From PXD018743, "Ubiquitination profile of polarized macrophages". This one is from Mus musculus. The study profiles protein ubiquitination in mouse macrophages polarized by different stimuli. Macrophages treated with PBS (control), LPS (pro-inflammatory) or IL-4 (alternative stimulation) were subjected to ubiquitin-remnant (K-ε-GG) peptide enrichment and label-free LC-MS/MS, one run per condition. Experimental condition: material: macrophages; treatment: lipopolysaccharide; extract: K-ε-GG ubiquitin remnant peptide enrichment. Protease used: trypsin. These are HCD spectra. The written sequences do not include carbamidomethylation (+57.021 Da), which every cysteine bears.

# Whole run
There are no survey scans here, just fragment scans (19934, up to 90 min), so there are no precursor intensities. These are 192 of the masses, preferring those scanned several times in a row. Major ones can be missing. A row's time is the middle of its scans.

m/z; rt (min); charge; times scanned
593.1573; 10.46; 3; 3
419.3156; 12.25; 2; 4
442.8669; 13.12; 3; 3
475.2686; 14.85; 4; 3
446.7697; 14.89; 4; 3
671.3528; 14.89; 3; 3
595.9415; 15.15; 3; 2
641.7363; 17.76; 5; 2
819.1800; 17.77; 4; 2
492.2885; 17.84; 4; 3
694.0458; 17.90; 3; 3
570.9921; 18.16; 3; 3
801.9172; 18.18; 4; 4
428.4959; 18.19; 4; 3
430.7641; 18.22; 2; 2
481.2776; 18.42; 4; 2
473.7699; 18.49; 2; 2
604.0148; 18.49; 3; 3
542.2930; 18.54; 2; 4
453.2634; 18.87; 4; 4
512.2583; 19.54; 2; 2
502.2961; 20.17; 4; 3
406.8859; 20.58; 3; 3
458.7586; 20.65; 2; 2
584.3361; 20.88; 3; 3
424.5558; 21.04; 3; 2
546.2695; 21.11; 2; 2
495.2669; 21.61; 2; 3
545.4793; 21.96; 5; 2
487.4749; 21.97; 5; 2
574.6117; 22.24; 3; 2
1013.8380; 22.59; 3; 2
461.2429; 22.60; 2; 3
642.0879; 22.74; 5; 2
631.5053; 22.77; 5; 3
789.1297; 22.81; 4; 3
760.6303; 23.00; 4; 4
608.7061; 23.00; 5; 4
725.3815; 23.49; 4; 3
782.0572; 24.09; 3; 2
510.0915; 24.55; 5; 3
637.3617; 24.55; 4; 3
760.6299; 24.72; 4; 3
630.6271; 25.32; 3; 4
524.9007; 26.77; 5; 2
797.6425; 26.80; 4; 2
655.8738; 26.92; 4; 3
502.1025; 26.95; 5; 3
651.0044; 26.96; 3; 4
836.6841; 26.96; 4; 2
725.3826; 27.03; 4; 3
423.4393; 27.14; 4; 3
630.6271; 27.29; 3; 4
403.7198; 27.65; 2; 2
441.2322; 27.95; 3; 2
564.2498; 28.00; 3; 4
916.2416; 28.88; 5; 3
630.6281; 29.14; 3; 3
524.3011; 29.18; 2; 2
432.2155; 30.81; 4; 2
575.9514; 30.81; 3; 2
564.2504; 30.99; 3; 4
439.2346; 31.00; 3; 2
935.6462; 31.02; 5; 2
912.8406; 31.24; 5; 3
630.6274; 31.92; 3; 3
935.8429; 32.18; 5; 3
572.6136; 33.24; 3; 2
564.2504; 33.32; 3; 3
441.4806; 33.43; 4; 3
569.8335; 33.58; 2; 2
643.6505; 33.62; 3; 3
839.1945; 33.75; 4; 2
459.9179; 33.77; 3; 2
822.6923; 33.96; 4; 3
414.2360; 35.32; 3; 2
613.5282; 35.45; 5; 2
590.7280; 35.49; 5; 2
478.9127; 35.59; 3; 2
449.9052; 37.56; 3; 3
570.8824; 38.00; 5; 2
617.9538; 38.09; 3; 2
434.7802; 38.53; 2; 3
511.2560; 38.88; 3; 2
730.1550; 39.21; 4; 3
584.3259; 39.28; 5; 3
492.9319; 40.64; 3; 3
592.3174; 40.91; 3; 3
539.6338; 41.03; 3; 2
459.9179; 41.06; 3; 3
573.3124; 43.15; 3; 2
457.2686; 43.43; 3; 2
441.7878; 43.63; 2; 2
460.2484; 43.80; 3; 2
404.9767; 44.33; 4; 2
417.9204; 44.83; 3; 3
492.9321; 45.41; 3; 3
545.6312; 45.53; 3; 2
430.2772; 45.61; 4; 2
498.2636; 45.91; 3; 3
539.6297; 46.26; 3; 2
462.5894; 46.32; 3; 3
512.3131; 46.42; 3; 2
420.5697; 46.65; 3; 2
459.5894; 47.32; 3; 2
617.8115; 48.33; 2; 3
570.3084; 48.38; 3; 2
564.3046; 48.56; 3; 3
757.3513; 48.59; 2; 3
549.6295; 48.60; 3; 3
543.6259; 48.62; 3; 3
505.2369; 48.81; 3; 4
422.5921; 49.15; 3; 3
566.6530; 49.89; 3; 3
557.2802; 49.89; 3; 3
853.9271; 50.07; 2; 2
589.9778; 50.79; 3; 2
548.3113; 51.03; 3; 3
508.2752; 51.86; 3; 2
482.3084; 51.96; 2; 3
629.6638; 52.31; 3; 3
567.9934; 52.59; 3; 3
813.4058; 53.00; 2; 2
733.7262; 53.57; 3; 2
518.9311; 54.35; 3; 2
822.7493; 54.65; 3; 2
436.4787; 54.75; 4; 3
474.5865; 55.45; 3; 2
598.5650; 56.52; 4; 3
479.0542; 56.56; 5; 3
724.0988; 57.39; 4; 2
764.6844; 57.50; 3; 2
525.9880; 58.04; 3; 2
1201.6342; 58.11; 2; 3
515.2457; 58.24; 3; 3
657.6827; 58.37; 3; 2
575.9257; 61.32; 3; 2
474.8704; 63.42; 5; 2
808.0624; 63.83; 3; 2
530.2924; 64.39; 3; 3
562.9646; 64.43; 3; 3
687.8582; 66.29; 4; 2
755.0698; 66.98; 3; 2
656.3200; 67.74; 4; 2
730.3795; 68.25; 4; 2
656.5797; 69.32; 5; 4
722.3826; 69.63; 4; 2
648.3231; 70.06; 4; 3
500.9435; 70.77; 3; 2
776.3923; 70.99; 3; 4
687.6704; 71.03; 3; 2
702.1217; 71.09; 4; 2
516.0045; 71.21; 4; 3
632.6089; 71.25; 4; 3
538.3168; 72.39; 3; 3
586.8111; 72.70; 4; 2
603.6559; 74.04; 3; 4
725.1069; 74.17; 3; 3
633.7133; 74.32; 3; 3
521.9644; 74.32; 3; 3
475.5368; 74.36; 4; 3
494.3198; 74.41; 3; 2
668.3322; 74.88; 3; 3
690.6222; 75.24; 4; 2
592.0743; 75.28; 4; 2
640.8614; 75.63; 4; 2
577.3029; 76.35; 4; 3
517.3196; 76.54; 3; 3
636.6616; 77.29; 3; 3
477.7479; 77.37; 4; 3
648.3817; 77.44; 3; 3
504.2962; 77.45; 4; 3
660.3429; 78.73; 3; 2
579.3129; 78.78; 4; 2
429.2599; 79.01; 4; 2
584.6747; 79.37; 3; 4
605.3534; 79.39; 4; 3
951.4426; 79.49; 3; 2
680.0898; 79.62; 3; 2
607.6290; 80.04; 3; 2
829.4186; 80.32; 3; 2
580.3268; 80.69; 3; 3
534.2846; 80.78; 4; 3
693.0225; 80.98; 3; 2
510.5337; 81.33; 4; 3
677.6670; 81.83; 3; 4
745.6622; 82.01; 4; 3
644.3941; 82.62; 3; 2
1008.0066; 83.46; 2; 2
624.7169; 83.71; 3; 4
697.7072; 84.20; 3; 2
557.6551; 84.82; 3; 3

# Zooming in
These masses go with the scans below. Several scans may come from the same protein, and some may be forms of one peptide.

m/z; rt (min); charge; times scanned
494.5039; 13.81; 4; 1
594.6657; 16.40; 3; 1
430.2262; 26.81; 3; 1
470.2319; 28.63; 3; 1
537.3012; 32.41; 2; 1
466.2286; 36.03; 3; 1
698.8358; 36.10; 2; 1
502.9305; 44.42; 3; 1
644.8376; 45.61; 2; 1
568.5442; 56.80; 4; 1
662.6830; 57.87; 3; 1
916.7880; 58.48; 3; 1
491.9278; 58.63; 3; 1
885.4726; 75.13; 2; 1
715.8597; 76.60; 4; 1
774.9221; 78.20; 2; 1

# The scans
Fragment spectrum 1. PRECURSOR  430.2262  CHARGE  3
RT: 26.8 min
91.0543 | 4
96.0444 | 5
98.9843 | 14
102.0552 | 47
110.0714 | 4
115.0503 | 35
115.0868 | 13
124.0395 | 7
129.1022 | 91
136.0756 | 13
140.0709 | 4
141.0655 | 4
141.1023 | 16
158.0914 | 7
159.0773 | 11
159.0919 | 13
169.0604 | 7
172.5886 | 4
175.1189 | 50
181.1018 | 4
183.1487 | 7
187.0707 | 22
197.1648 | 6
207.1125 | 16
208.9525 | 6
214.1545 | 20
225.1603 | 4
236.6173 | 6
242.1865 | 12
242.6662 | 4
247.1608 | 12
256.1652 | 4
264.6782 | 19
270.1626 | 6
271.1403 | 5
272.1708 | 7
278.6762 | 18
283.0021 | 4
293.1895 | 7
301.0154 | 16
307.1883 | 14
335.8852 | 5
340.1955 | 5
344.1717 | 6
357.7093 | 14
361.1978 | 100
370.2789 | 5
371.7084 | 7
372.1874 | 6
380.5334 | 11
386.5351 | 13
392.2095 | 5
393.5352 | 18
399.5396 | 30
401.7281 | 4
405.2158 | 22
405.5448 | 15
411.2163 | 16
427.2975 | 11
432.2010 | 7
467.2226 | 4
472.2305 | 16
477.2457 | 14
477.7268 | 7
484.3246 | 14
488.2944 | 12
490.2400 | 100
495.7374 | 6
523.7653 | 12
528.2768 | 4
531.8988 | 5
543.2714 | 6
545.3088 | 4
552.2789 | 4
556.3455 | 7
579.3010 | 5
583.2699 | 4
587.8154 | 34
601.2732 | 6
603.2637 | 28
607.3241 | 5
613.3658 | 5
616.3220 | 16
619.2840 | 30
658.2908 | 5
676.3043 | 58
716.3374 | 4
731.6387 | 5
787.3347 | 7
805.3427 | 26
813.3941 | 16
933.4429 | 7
Candidate sequences: {"KLK[GG]EGEEWR": "90%", "K[GG]LKEGEEWR": "5%"}
Too few site-determining ions to place the modification firmly.
Protein: Interferon-induced GTP-binding protein Mx1 (Mx1, P09922)
Fragment assignments under the best match: immonium E 102.0552 | y1-17 158.0914 | immonium W 159.0919 | y2-17(2+) 172.5886 | y1 175.1189 | y2(2+) 181.1018 | b2-17 225.1603 | y3-18(2+) 236.6173 | b2 242.1865 | b3(2+) 242.6662 | b4(2+) 307.1883 | y2-17 344.1717 | y2 361.1978 | y3-18 472.2305 | b3 484.3246 | y3 490.2400 | y4-18 601.2732 | b4 613.3658 | y4 619.2840 | y5-18 658.2908 | y5 676.3043 | y6-18 787.3347 | y6 805.3427

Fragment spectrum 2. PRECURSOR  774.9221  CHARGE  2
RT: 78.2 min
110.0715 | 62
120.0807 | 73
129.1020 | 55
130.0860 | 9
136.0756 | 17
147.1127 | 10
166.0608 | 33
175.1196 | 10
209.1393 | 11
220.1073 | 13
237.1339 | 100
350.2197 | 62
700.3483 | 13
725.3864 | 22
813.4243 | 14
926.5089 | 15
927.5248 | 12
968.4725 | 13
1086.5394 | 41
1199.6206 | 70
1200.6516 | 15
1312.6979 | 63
Candidate sequences: {"VHLLCLLASGFYR": "99%"}
Protein: DNA repair protein complementing XP-C cells homolog (Xpc, P51612)
Fragment assignments: immonium H 110.0715 | immonium F 120.0807 | immonium Y 136.0756 | y1 175.1196 | a2 209.1393 | b2 237.1339 | b3 350.2197 | y6 700.3483 | y12(2+) 725.3864 | y7 813.4243 | y8 926.5089 | y9 1086.5394 | y10 1199.6206 | y11 1312.6979

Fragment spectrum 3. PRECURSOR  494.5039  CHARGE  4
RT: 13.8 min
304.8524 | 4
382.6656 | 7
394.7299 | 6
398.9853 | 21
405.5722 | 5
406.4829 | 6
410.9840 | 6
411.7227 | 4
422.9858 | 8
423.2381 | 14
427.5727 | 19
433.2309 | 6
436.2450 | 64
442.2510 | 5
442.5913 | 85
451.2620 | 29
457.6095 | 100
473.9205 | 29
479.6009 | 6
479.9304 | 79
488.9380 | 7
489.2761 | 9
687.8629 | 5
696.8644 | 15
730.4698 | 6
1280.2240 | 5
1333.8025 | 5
Candidate sequences: none found

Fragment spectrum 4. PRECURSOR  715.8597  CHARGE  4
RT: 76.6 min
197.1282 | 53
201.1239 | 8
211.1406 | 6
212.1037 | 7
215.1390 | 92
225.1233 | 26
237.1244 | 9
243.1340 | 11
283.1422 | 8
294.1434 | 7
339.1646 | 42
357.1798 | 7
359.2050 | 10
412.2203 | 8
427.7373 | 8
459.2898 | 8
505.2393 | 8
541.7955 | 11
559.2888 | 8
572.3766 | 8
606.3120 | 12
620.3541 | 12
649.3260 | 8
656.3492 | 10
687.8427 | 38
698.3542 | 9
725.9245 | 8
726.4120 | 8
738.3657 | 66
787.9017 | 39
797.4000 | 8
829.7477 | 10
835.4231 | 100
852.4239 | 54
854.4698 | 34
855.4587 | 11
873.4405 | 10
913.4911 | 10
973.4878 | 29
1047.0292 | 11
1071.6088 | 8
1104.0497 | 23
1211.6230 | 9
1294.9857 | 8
Candidate sequences: {"ELNPSLNFK[GG]EVTYELDHPGFQIR": "99%"}
Protein: CCR4-NOT transcription complex subunit 1 (Cnot1, Q6ZQ08)
Fragment assignments: internal SL 201.1239 | internal NP 212.1037 | a2 215.1390 | b2-18 225.1233 | b2 243.1340 | b3-18 339.1646 | b3 357.1798 | y6(2+) 359.2050 | internal LNPS 412.2203 | y7(2+) 427.7373 | y9(2+) 541.7955 | internal PSLNF 559.2888 | y10(2+) 606.3120 | y5 620.3541 | y15(3+) 649.3260 | y11(2+) 687.8427 | y16(3+) 698.3542 | y12(2+) 738.3657 | y13(2+) 787.9017 | y20(3+) 835.4231 | y14(2+) 852.4239 | y7 854.4698 | y21(3+) 873.4405 | y15(2+) 973.4878 | y16(2+) 1047.0292 | y17(2+) 1104.0497 | y10 1211.6230

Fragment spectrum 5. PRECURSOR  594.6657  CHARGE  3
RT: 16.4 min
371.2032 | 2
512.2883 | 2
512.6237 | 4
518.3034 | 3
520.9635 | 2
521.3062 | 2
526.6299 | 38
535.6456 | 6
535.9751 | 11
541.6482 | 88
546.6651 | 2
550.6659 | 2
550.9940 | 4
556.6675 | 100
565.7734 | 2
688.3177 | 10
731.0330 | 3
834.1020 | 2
Candidate sequences: no reliable match

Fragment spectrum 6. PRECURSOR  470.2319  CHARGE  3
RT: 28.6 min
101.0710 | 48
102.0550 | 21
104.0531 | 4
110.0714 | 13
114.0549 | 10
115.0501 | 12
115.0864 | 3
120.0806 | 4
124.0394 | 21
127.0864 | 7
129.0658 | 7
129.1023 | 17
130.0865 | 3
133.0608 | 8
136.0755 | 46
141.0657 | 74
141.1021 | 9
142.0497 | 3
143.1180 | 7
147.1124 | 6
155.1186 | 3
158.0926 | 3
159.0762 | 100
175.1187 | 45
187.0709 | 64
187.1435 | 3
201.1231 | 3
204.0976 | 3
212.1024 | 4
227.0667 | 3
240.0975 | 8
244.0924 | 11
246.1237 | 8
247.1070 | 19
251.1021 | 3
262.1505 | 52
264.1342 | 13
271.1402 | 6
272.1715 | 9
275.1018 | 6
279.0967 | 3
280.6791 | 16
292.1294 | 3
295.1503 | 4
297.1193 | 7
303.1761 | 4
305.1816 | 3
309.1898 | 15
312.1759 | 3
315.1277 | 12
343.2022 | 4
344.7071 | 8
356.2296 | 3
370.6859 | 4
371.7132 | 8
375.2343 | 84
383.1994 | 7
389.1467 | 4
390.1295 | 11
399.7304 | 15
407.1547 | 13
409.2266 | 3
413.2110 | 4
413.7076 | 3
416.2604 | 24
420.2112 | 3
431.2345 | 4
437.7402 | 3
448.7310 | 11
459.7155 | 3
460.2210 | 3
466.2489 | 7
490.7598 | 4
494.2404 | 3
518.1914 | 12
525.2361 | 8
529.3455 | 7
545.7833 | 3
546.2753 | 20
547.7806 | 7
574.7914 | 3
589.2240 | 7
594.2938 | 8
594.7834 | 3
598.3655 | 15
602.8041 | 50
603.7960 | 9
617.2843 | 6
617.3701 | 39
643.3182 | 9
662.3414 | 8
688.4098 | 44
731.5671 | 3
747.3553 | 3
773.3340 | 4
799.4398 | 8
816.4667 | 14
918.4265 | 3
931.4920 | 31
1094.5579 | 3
Candidate sequences: {"GEQYDQAK[GG]LSR": "99%"}
Protein: CCR4-NOT transcription complex subunit 1 (Cnot1, Q6ZQ08)
Fragment assignments: immonium Q 101.0710 | immonium E 102.0550 | immonium Y 136.0755 | y1-17 158.0926 | a2 159.0762 | y1 175.1187 | b2 187.0709 | internal LS 201.1231 | internal DQ 244.0924 | internal YD-28 251.1021 | y2 262.1505 | internal QY-28 264.1342 | internal YD 279.0967 | internal QY 292.1294 | b3-18 297.1193 | y4(2+) 309.1898 | b3 315.1277 | y5(2+) 344.7071 | internal K[GG]L 356.2296 | y3 375.2343 | y6-18(2+) 399.7304 | internal QYD 407.1547 | y7(2+) 466.2489 | y8(2+) 547.7806 | y9-18(2+) 602.8041 | y4 617.3701 | y5 688.4098 | y6-17 799.4398 | y6 816.4667 | y7 931.4920 | y8 1094.5579

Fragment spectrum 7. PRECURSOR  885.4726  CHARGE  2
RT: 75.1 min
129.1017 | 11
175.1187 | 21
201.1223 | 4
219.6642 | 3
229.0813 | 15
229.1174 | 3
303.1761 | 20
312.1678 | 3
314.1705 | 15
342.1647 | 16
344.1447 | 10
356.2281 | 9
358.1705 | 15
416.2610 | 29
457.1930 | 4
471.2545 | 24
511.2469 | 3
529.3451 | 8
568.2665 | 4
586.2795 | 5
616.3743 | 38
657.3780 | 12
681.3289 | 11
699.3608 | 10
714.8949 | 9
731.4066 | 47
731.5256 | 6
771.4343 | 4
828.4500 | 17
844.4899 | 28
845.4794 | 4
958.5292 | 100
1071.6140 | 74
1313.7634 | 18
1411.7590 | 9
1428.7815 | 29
Candidate sequences: {"[Acetyl]-ADIDK[GG]LNIDSIIQR": "99%"}
Protein: Serine/threonine-protein phosphatase PP1-gamma catalytic subunit (Ppp1cc, P63087)
Fragment assignments: y1 175.1187 | internal SI 201.1223 | b2 229.0813 | internal DI 229.1174 | y2 303.1761 | a3 314.1705 | b3 342.1647 | internal DID 344.1447 | internal K[GG]L 356.2281 | internal DK[GG] 358.1705 | y3 416.2610 | b4 457.1930 | y8-17(2+) 471.2545 | y4 529.3451 | internal DIDK[GG] 586.2795 | y5 616.3743 | y10(2+) 657.3780 | b5-18 681.3289 | y11(2+) 714.8949 | y6 731.4066 | y12(2+) 771.4343 | y7 844.4899 | y8 958.5292 | y9 1071.6140 | y10 1313.7634 | y11-17 1411.7590 | y11 1428.7815

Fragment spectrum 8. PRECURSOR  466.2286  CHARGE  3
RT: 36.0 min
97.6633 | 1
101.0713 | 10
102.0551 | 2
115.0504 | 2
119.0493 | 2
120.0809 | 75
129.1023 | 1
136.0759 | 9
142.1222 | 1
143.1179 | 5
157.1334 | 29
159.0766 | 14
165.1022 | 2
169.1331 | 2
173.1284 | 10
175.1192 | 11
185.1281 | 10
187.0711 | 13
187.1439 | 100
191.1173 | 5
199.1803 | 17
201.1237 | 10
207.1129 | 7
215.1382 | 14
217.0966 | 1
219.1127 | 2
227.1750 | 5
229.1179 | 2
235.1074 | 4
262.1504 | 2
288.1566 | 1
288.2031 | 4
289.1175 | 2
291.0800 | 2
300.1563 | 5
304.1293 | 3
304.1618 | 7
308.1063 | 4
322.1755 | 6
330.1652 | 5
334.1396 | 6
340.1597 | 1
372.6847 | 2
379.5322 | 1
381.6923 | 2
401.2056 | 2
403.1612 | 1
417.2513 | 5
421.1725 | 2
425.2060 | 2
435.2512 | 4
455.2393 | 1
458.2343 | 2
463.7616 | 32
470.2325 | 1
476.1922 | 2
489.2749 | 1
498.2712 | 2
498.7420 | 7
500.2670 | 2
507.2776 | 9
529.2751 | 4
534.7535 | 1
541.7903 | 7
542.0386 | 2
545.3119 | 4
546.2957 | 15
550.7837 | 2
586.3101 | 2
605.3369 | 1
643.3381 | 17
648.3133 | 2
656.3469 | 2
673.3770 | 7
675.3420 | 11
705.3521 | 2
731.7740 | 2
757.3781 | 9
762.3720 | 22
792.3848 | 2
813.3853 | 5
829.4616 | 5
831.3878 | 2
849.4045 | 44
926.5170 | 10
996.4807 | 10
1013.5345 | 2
Candidate sequences: {"TLDAFSSEK[GG]ER": "99%"}
Protein: Serine/threonine-protein phosphatase CPPED1 (Cpped1, Q8BFS6)
Fragment assignments: immonium E 102.0551 | immonium F 120.0809 | internal DA-28 159.0766 | y1 175.1192 | internal DA 187.0711 | a2 187.1439 | internal AF-28 191.1173 | internal LD-28 201.1237 | internal FS-28 207.1129 | b2 215.1382 | internal FS-18 217.0966 | internal AF 219.1127 | internal LD 229.1179 | internal FS 235.1074 | internal LDA 300.1563 | y2 304.1618 | b3 330.1652 | internal DAF 334.1396 | y5-18(2+) 372.6847 | y5(2+) 381.6923 | b4 401.2056 | internal DAFS 421.1725 | y6(2+) 425.2060 | y7(2+) 498.7420 | y3-17 529.2751 | y3 546.2957 | y10(2+) 648.3133 | y4 675.3420 | y5 762.3720 | y6-18 831.3878 | y6 849.4045 | y7 996.4807

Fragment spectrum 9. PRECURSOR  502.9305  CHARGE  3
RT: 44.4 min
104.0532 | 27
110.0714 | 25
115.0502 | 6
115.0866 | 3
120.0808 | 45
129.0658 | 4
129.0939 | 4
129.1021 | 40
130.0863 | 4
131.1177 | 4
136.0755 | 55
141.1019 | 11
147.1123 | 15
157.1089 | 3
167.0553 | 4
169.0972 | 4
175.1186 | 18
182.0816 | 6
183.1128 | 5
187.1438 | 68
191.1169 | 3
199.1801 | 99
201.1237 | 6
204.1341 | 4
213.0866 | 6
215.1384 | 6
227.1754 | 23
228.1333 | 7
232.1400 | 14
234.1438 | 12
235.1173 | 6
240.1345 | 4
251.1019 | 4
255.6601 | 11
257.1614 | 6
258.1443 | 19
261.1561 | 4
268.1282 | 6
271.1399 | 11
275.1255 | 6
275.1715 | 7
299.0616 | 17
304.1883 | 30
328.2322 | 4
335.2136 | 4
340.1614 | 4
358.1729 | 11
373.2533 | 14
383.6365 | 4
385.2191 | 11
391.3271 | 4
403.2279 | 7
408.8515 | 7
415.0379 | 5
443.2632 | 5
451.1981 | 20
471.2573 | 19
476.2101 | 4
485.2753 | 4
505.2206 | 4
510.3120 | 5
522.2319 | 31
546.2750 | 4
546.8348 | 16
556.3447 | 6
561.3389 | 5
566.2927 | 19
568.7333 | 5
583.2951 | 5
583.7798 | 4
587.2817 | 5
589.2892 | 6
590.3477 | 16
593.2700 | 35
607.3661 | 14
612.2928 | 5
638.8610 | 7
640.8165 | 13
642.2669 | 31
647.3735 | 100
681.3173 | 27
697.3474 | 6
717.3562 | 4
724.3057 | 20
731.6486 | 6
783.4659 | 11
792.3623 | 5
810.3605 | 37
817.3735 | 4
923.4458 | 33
Candidate sequences: {"ILDK[GG]LEDYQQK": "99%"}
Protein: Nuclear pore complex protein Nup160 (Nup160, Q9Z0W3)
Fragment assignments: y1-18 129.1021 | y1-17 130.0863 | immonium Y 136.0755 | y1 147.1123 | a2 199.1801 | b2 227.1754 | y2-18 257.1614 | y2-17 258.1443 | y2 275.1715 | y3-18 385.2191 | y3 403.2279 | internal LDK[GG] 471.2573 | y4 566.2927 | y8(2+) 583.2951 | y9(2+) 640.8165 | y5 681.3173 | y10(2+) 697.3474 | y6 810.3605 | y7 923.4458

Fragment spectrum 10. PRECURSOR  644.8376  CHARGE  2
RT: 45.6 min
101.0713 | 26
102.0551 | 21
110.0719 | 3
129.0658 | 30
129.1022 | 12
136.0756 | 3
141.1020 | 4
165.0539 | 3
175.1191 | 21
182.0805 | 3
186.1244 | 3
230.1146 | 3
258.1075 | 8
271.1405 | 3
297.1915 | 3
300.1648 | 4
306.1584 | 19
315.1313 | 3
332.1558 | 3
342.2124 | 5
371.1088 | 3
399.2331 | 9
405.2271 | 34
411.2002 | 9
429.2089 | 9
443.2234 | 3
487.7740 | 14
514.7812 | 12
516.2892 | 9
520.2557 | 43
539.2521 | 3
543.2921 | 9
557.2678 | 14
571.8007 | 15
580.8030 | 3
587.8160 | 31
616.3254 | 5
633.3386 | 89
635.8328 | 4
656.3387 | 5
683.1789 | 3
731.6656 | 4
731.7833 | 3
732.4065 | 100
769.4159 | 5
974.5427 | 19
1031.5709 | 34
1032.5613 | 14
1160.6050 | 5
Candidate sequences: {"GAEGK[GG]VLDVMR": "99%"}
Protein: Interferon-induced GTP-binding protein Mx1 (Mx1, P09922)
Fragment assignments: a2 101.0713 | immonium E 102.0551 | b2 129.0658 | y1 175.1191 | a3 230.1146 | b3 258.1075 | internal GK[GG] 300.1648 | y2 306.1584 | b4 315.1313 | internal K[GG]V 342.2124 | internal GK[GG]V 399.2331 | y3 405.2271 | internal EGK[GG]-18 411.2002 | internal EGK[GG] 429.2089 | y7(2+) 487.7740 | y8(2+) 516.2892 | y4 520.2557 | b5-18 539.2521 | b5 557.2678 | y9-18(2+) 571.8007 | y9(2+) 580.8030 | y10(2+) 616.3254 | y5 633.3386 | parent-18(2+) 635.8328 | b6 656.3387 | y6 732.4065 | b7 769.4159 | y7 974.5427 | y8 1031.5709 | y9 1160.6050

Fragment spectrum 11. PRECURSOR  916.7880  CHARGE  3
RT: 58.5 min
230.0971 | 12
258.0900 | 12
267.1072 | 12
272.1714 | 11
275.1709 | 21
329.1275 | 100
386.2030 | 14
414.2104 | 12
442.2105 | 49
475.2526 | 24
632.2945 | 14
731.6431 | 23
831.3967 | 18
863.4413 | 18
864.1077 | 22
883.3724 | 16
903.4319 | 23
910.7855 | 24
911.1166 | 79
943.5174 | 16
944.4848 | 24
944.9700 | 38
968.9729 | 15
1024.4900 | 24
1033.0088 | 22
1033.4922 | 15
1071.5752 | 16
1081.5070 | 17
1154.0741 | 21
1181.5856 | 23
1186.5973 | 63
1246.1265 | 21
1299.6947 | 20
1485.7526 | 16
Candidate sequences: {"CPALK[GG]QAQDHWLDQQLNIAEQK": "99%"}
Protein: Serine/threonine-protein phosphatase CPPED1 (Cpped1, Q8BFS6)
Fragment assignments: a2 230.0971 | b2 258.0900 | y2 275.1709 | b3 329.1275 | y3-18 386.2030 | b4 442.2105 | y4 475.2526 | b10(2+) 632.2945 | y21(3+) 863.4413 | b14(2+) 903.4319 | parent-18(3+) 910.7855 | parent-17(3+) 911.1166 | y8 943.5174 | y16(2+) 968.9729 | y17-17(2+) 1024.4900 | y17(2+) 1033.0088 | y9 1071.5752 | y18(2+) 1154.0741 | y10 1186.5973 | y20(2+) 1246.1265 | y11 1299.6947 | y12 1485.7526

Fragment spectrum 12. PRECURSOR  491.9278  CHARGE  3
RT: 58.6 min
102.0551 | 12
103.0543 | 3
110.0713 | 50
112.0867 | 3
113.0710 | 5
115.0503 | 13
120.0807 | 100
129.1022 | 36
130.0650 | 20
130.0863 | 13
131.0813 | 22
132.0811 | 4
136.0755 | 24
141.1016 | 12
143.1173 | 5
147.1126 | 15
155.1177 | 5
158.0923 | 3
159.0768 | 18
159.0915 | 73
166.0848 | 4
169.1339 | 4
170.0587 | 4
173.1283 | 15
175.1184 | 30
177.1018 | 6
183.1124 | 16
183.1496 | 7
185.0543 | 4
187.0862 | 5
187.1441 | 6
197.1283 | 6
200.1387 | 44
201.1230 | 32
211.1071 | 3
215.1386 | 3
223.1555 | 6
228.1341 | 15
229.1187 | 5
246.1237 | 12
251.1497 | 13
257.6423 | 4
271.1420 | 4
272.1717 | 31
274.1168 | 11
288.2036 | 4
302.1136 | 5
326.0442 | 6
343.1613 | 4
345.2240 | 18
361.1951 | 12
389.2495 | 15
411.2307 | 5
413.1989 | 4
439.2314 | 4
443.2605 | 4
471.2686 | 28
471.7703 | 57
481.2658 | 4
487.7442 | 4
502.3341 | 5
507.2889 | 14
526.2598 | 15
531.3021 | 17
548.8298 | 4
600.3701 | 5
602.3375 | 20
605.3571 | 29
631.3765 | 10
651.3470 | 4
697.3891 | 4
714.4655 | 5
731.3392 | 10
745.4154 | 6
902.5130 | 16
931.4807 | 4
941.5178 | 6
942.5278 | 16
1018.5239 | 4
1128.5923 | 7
Candidate sequences: {"NLDLSWNELK[GG]K": "99%"}
Protein: Nuclear pore complex protein Nup160 (Nup160, Q9Z0W3)
Fragment assignments: immonium E 102.0551 | y1-18 129.1022 | y1-17 130.0863 | y1 147.1126 | immonium W 159.0915 | a2 200.1387 | b2-17 211.1071 | b2 228.1341 | b3 343.1613 | y2 389.2495 | y3 502.3341 | y4 631.3765 | y5 745.4154 | y7 1018.5239

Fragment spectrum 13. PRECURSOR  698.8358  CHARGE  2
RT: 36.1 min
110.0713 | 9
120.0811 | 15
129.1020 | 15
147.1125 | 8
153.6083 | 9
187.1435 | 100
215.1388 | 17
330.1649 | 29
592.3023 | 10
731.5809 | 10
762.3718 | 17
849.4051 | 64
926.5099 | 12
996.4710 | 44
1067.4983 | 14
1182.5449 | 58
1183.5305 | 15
The same neutral mass as scan 8, in a different charge state and at about the same time. Recurring here: scan 8's b2, b3, y5, y6 and y7.
Candidate sequences: {"TLDAFSSEK[GG]ER": "99%"}
Protein: Serine/threonine-protein phosphatase CPPED1 (Cpped1, Q8BFS6)
Fragment assignments: immonium F 120.0811 | a2 187.1435 | b2 215.1388 | b3 330.1649 | y5 762.3718 | y6 849.4051 | y7 996.4710 | y8 1067.4983 | y9 1182.5449

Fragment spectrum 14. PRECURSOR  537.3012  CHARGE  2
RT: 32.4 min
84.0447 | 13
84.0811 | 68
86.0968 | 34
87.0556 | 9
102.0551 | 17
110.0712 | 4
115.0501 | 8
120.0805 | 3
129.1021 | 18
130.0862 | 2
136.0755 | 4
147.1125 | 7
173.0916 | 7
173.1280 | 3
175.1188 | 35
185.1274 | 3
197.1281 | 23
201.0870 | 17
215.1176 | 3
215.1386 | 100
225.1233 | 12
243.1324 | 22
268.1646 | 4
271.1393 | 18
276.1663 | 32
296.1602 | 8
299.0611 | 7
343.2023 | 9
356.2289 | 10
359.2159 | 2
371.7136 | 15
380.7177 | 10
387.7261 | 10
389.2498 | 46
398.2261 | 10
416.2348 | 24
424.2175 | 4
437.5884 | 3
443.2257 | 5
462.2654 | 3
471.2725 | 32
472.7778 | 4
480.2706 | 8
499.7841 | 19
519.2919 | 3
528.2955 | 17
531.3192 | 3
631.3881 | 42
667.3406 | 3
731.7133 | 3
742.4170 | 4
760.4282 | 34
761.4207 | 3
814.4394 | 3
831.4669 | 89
Candidate sequences: {"ELAEK[GG]LTR": "99%"}
Protein: Serine/threonine-protein phosphatase CPPED1 (Cpped1, Q8BFS6)
Fragment assignments: immonium E-18 84.0447 | immonium L/I 86.0968 | a1 102.0551 | internal AE-28 173.0916 | y1 175.1188 | internal LA 185.1274 | internal AE 201.0870 | a2 215.1386 | b2-18 225.1233 | b2 243.1324 | y2 276.1663 | b3-18 296.1602 | internal K[GG]L 356.2289 | y5-18(2+) 371.7136 | y5(2+) 380.7177 | y3 389.2498 | y6(2+) 416.2348 | internal AEK[GG] 443.2257 | y7(2+) 472.7778 | parent-18(2+) 528.2955 | y4 631.3881 | b5-18 667.3406 | y5-18 742.4170 | y5 760.4282 | y6-17 814.4394 | y6 831.4669

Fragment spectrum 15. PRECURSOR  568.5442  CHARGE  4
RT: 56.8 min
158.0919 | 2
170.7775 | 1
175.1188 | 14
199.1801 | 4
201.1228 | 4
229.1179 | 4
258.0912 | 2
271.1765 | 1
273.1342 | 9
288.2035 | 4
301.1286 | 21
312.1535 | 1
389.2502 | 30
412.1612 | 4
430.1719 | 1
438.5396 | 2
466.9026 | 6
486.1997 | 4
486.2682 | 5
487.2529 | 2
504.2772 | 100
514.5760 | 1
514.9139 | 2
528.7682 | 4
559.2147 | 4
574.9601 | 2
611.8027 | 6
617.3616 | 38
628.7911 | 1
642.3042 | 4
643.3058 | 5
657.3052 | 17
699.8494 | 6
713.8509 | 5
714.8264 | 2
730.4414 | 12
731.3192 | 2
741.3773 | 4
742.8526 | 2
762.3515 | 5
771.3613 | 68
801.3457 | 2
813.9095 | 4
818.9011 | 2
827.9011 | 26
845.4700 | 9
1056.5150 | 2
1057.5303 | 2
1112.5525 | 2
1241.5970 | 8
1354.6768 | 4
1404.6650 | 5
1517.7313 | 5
Candidate sequences: {"HYEEK[GG]VRPCIDLIDTLR": "99%"}
Protein: Interferon-induced GTP-binding protein Mx1 (Mx1, P09922)
Fragment assignments: y1-17 158.0919 | y1 175.1188 | internal ID-28 201.1228 | internal ID 229.1179 | internal PC 258.0912 | y2-17 271.1765 | a2 273.1342 | y2 288.2035 | b2 301.1286 | y3 389.2502 | b3-18 412.1612 | b3 430.1719 | b9(3+) 438.5396 | internal PCID 486.1997 | y4-18 486.2682 | y4-17 487.2529 | y4 504.2772 | b11(3+) 514.5760 | b11(3+) iso1 514.9139 | b7(2+) 528.7682 | b4 559.2147 | y5 617.3616 | b9(2+) 657.3052 | b10(2+) 713.8509 | y6 730.4414 | b11-18(2+) 762.3515 | b11(2+) 771.3613 | b5 801.3457 | b12-18(2+) 818.9011 | b12(2+) 827.9011 | y7 845.4700 | b7 1056.5150

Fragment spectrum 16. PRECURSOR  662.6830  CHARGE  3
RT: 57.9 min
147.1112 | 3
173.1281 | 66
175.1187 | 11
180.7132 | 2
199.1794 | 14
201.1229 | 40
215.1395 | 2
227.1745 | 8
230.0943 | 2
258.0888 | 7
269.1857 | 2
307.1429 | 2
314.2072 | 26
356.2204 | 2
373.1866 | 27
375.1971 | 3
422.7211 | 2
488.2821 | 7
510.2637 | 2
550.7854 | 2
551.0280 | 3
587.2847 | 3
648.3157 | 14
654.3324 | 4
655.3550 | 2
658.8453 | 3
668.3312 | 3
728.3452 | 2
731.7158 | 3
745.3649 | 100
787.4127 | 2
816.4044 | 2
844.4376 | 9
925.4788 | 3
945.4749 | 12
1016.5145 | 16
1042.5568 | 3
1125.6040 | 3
Candidate sequences: {"SILLEDGK[GG]ATVPCLAER": "99%"}
Protein: Interferon-induced GTP-binding protein Mx1 (Mx1, P09922)
Fragment assignments: a2 173.1281 | y1 175.1187 | internal IL-28 199.1794 | b2 201.1229 | internal IL 227.1745 | internal PC-28 230.0943 | internal PC 258.0888 | b3 314.2072 | internal LLE 356.2204 | y6(2+) 373.1866 | y3 375.1971 | y7(2+) 422.7211 | y4 488.2821 | y5 648.3157 | y6-17 728.3452 | y6 745.3649 | y7 844.4376 | y8 945.4749 | y9 1016.5145

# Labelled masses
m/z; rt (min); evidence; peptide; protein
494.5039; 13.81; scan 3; unknown; -
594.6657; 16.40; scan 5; unknown; -
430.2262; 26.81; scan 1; KLK[GG]EGEEWR (site uncertain); Mx1
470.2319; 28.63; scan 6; GEQYDQAK[GG]LSR; Cnot1
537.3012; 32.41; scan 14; ELAEK[GG]LTR; Cpped1
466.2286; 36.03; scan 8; TLDAFSSEK[GG]ER; Cpped1
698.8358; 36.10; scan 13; TLDAFSSEK[GG]ER; Cpped1
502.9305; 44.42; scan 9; ILDK[GG]LEDYQQK; Nup160
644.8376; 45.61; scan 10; GAEGK[GG]VLDVMR; Mx1
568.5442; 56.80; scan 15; HYEEK[GG]VRPCIDLIDTLR; Mx1
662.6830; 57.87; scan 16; SILLEDGK[GG]ATVPCLAER; Mx1
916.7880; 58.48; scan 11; CPALK[GG]QAQDHWLDQQLNIAEQK; Cpped1
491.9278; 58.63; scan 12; NLDLSWNELK[GG]K; Nup160
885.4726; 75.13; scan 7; [Acetyl]-ADIDK[GG]LNIDSIIQR; Ppp1cc
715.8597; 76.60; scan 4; ELNPSLNFK[GG]EVTYELDHPGFQIR; Cnot1
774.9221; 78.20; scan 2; VHLLCLLASGFYR; Xpc

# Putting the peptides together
- Scans 1, 10, 15 and 16: 4 peptides of Interferon-induced GTP-binding protein Mx1 (Mx1, P09922). These scans cover residues 10-26, 79-87, 221-231 and 276-292 of its 631 residues.
- Scans 4 and 6: 2 peptides of CCR4-NOT transcription complex subunit 1 (Cnot1, Q6ZQ08). These scans cover residues 347-369 and 549-559 of its 2375 residues.
- Scans 8, 11, 13 and 14: 3 peptides of Serine/threonine-protein phosphatase CPPED1 (Cpped1, Q8BFS6). These scans cover residues 17-27, 174-195 and 229-236 of its 312 residues.
- Scans 9 and 12: 2 peptides of Nuclear pore complex protein Nup160 (Nup160, Q9Z0W3). These scans cover residues 452-462 and 1378-1388 of its 1402 residues.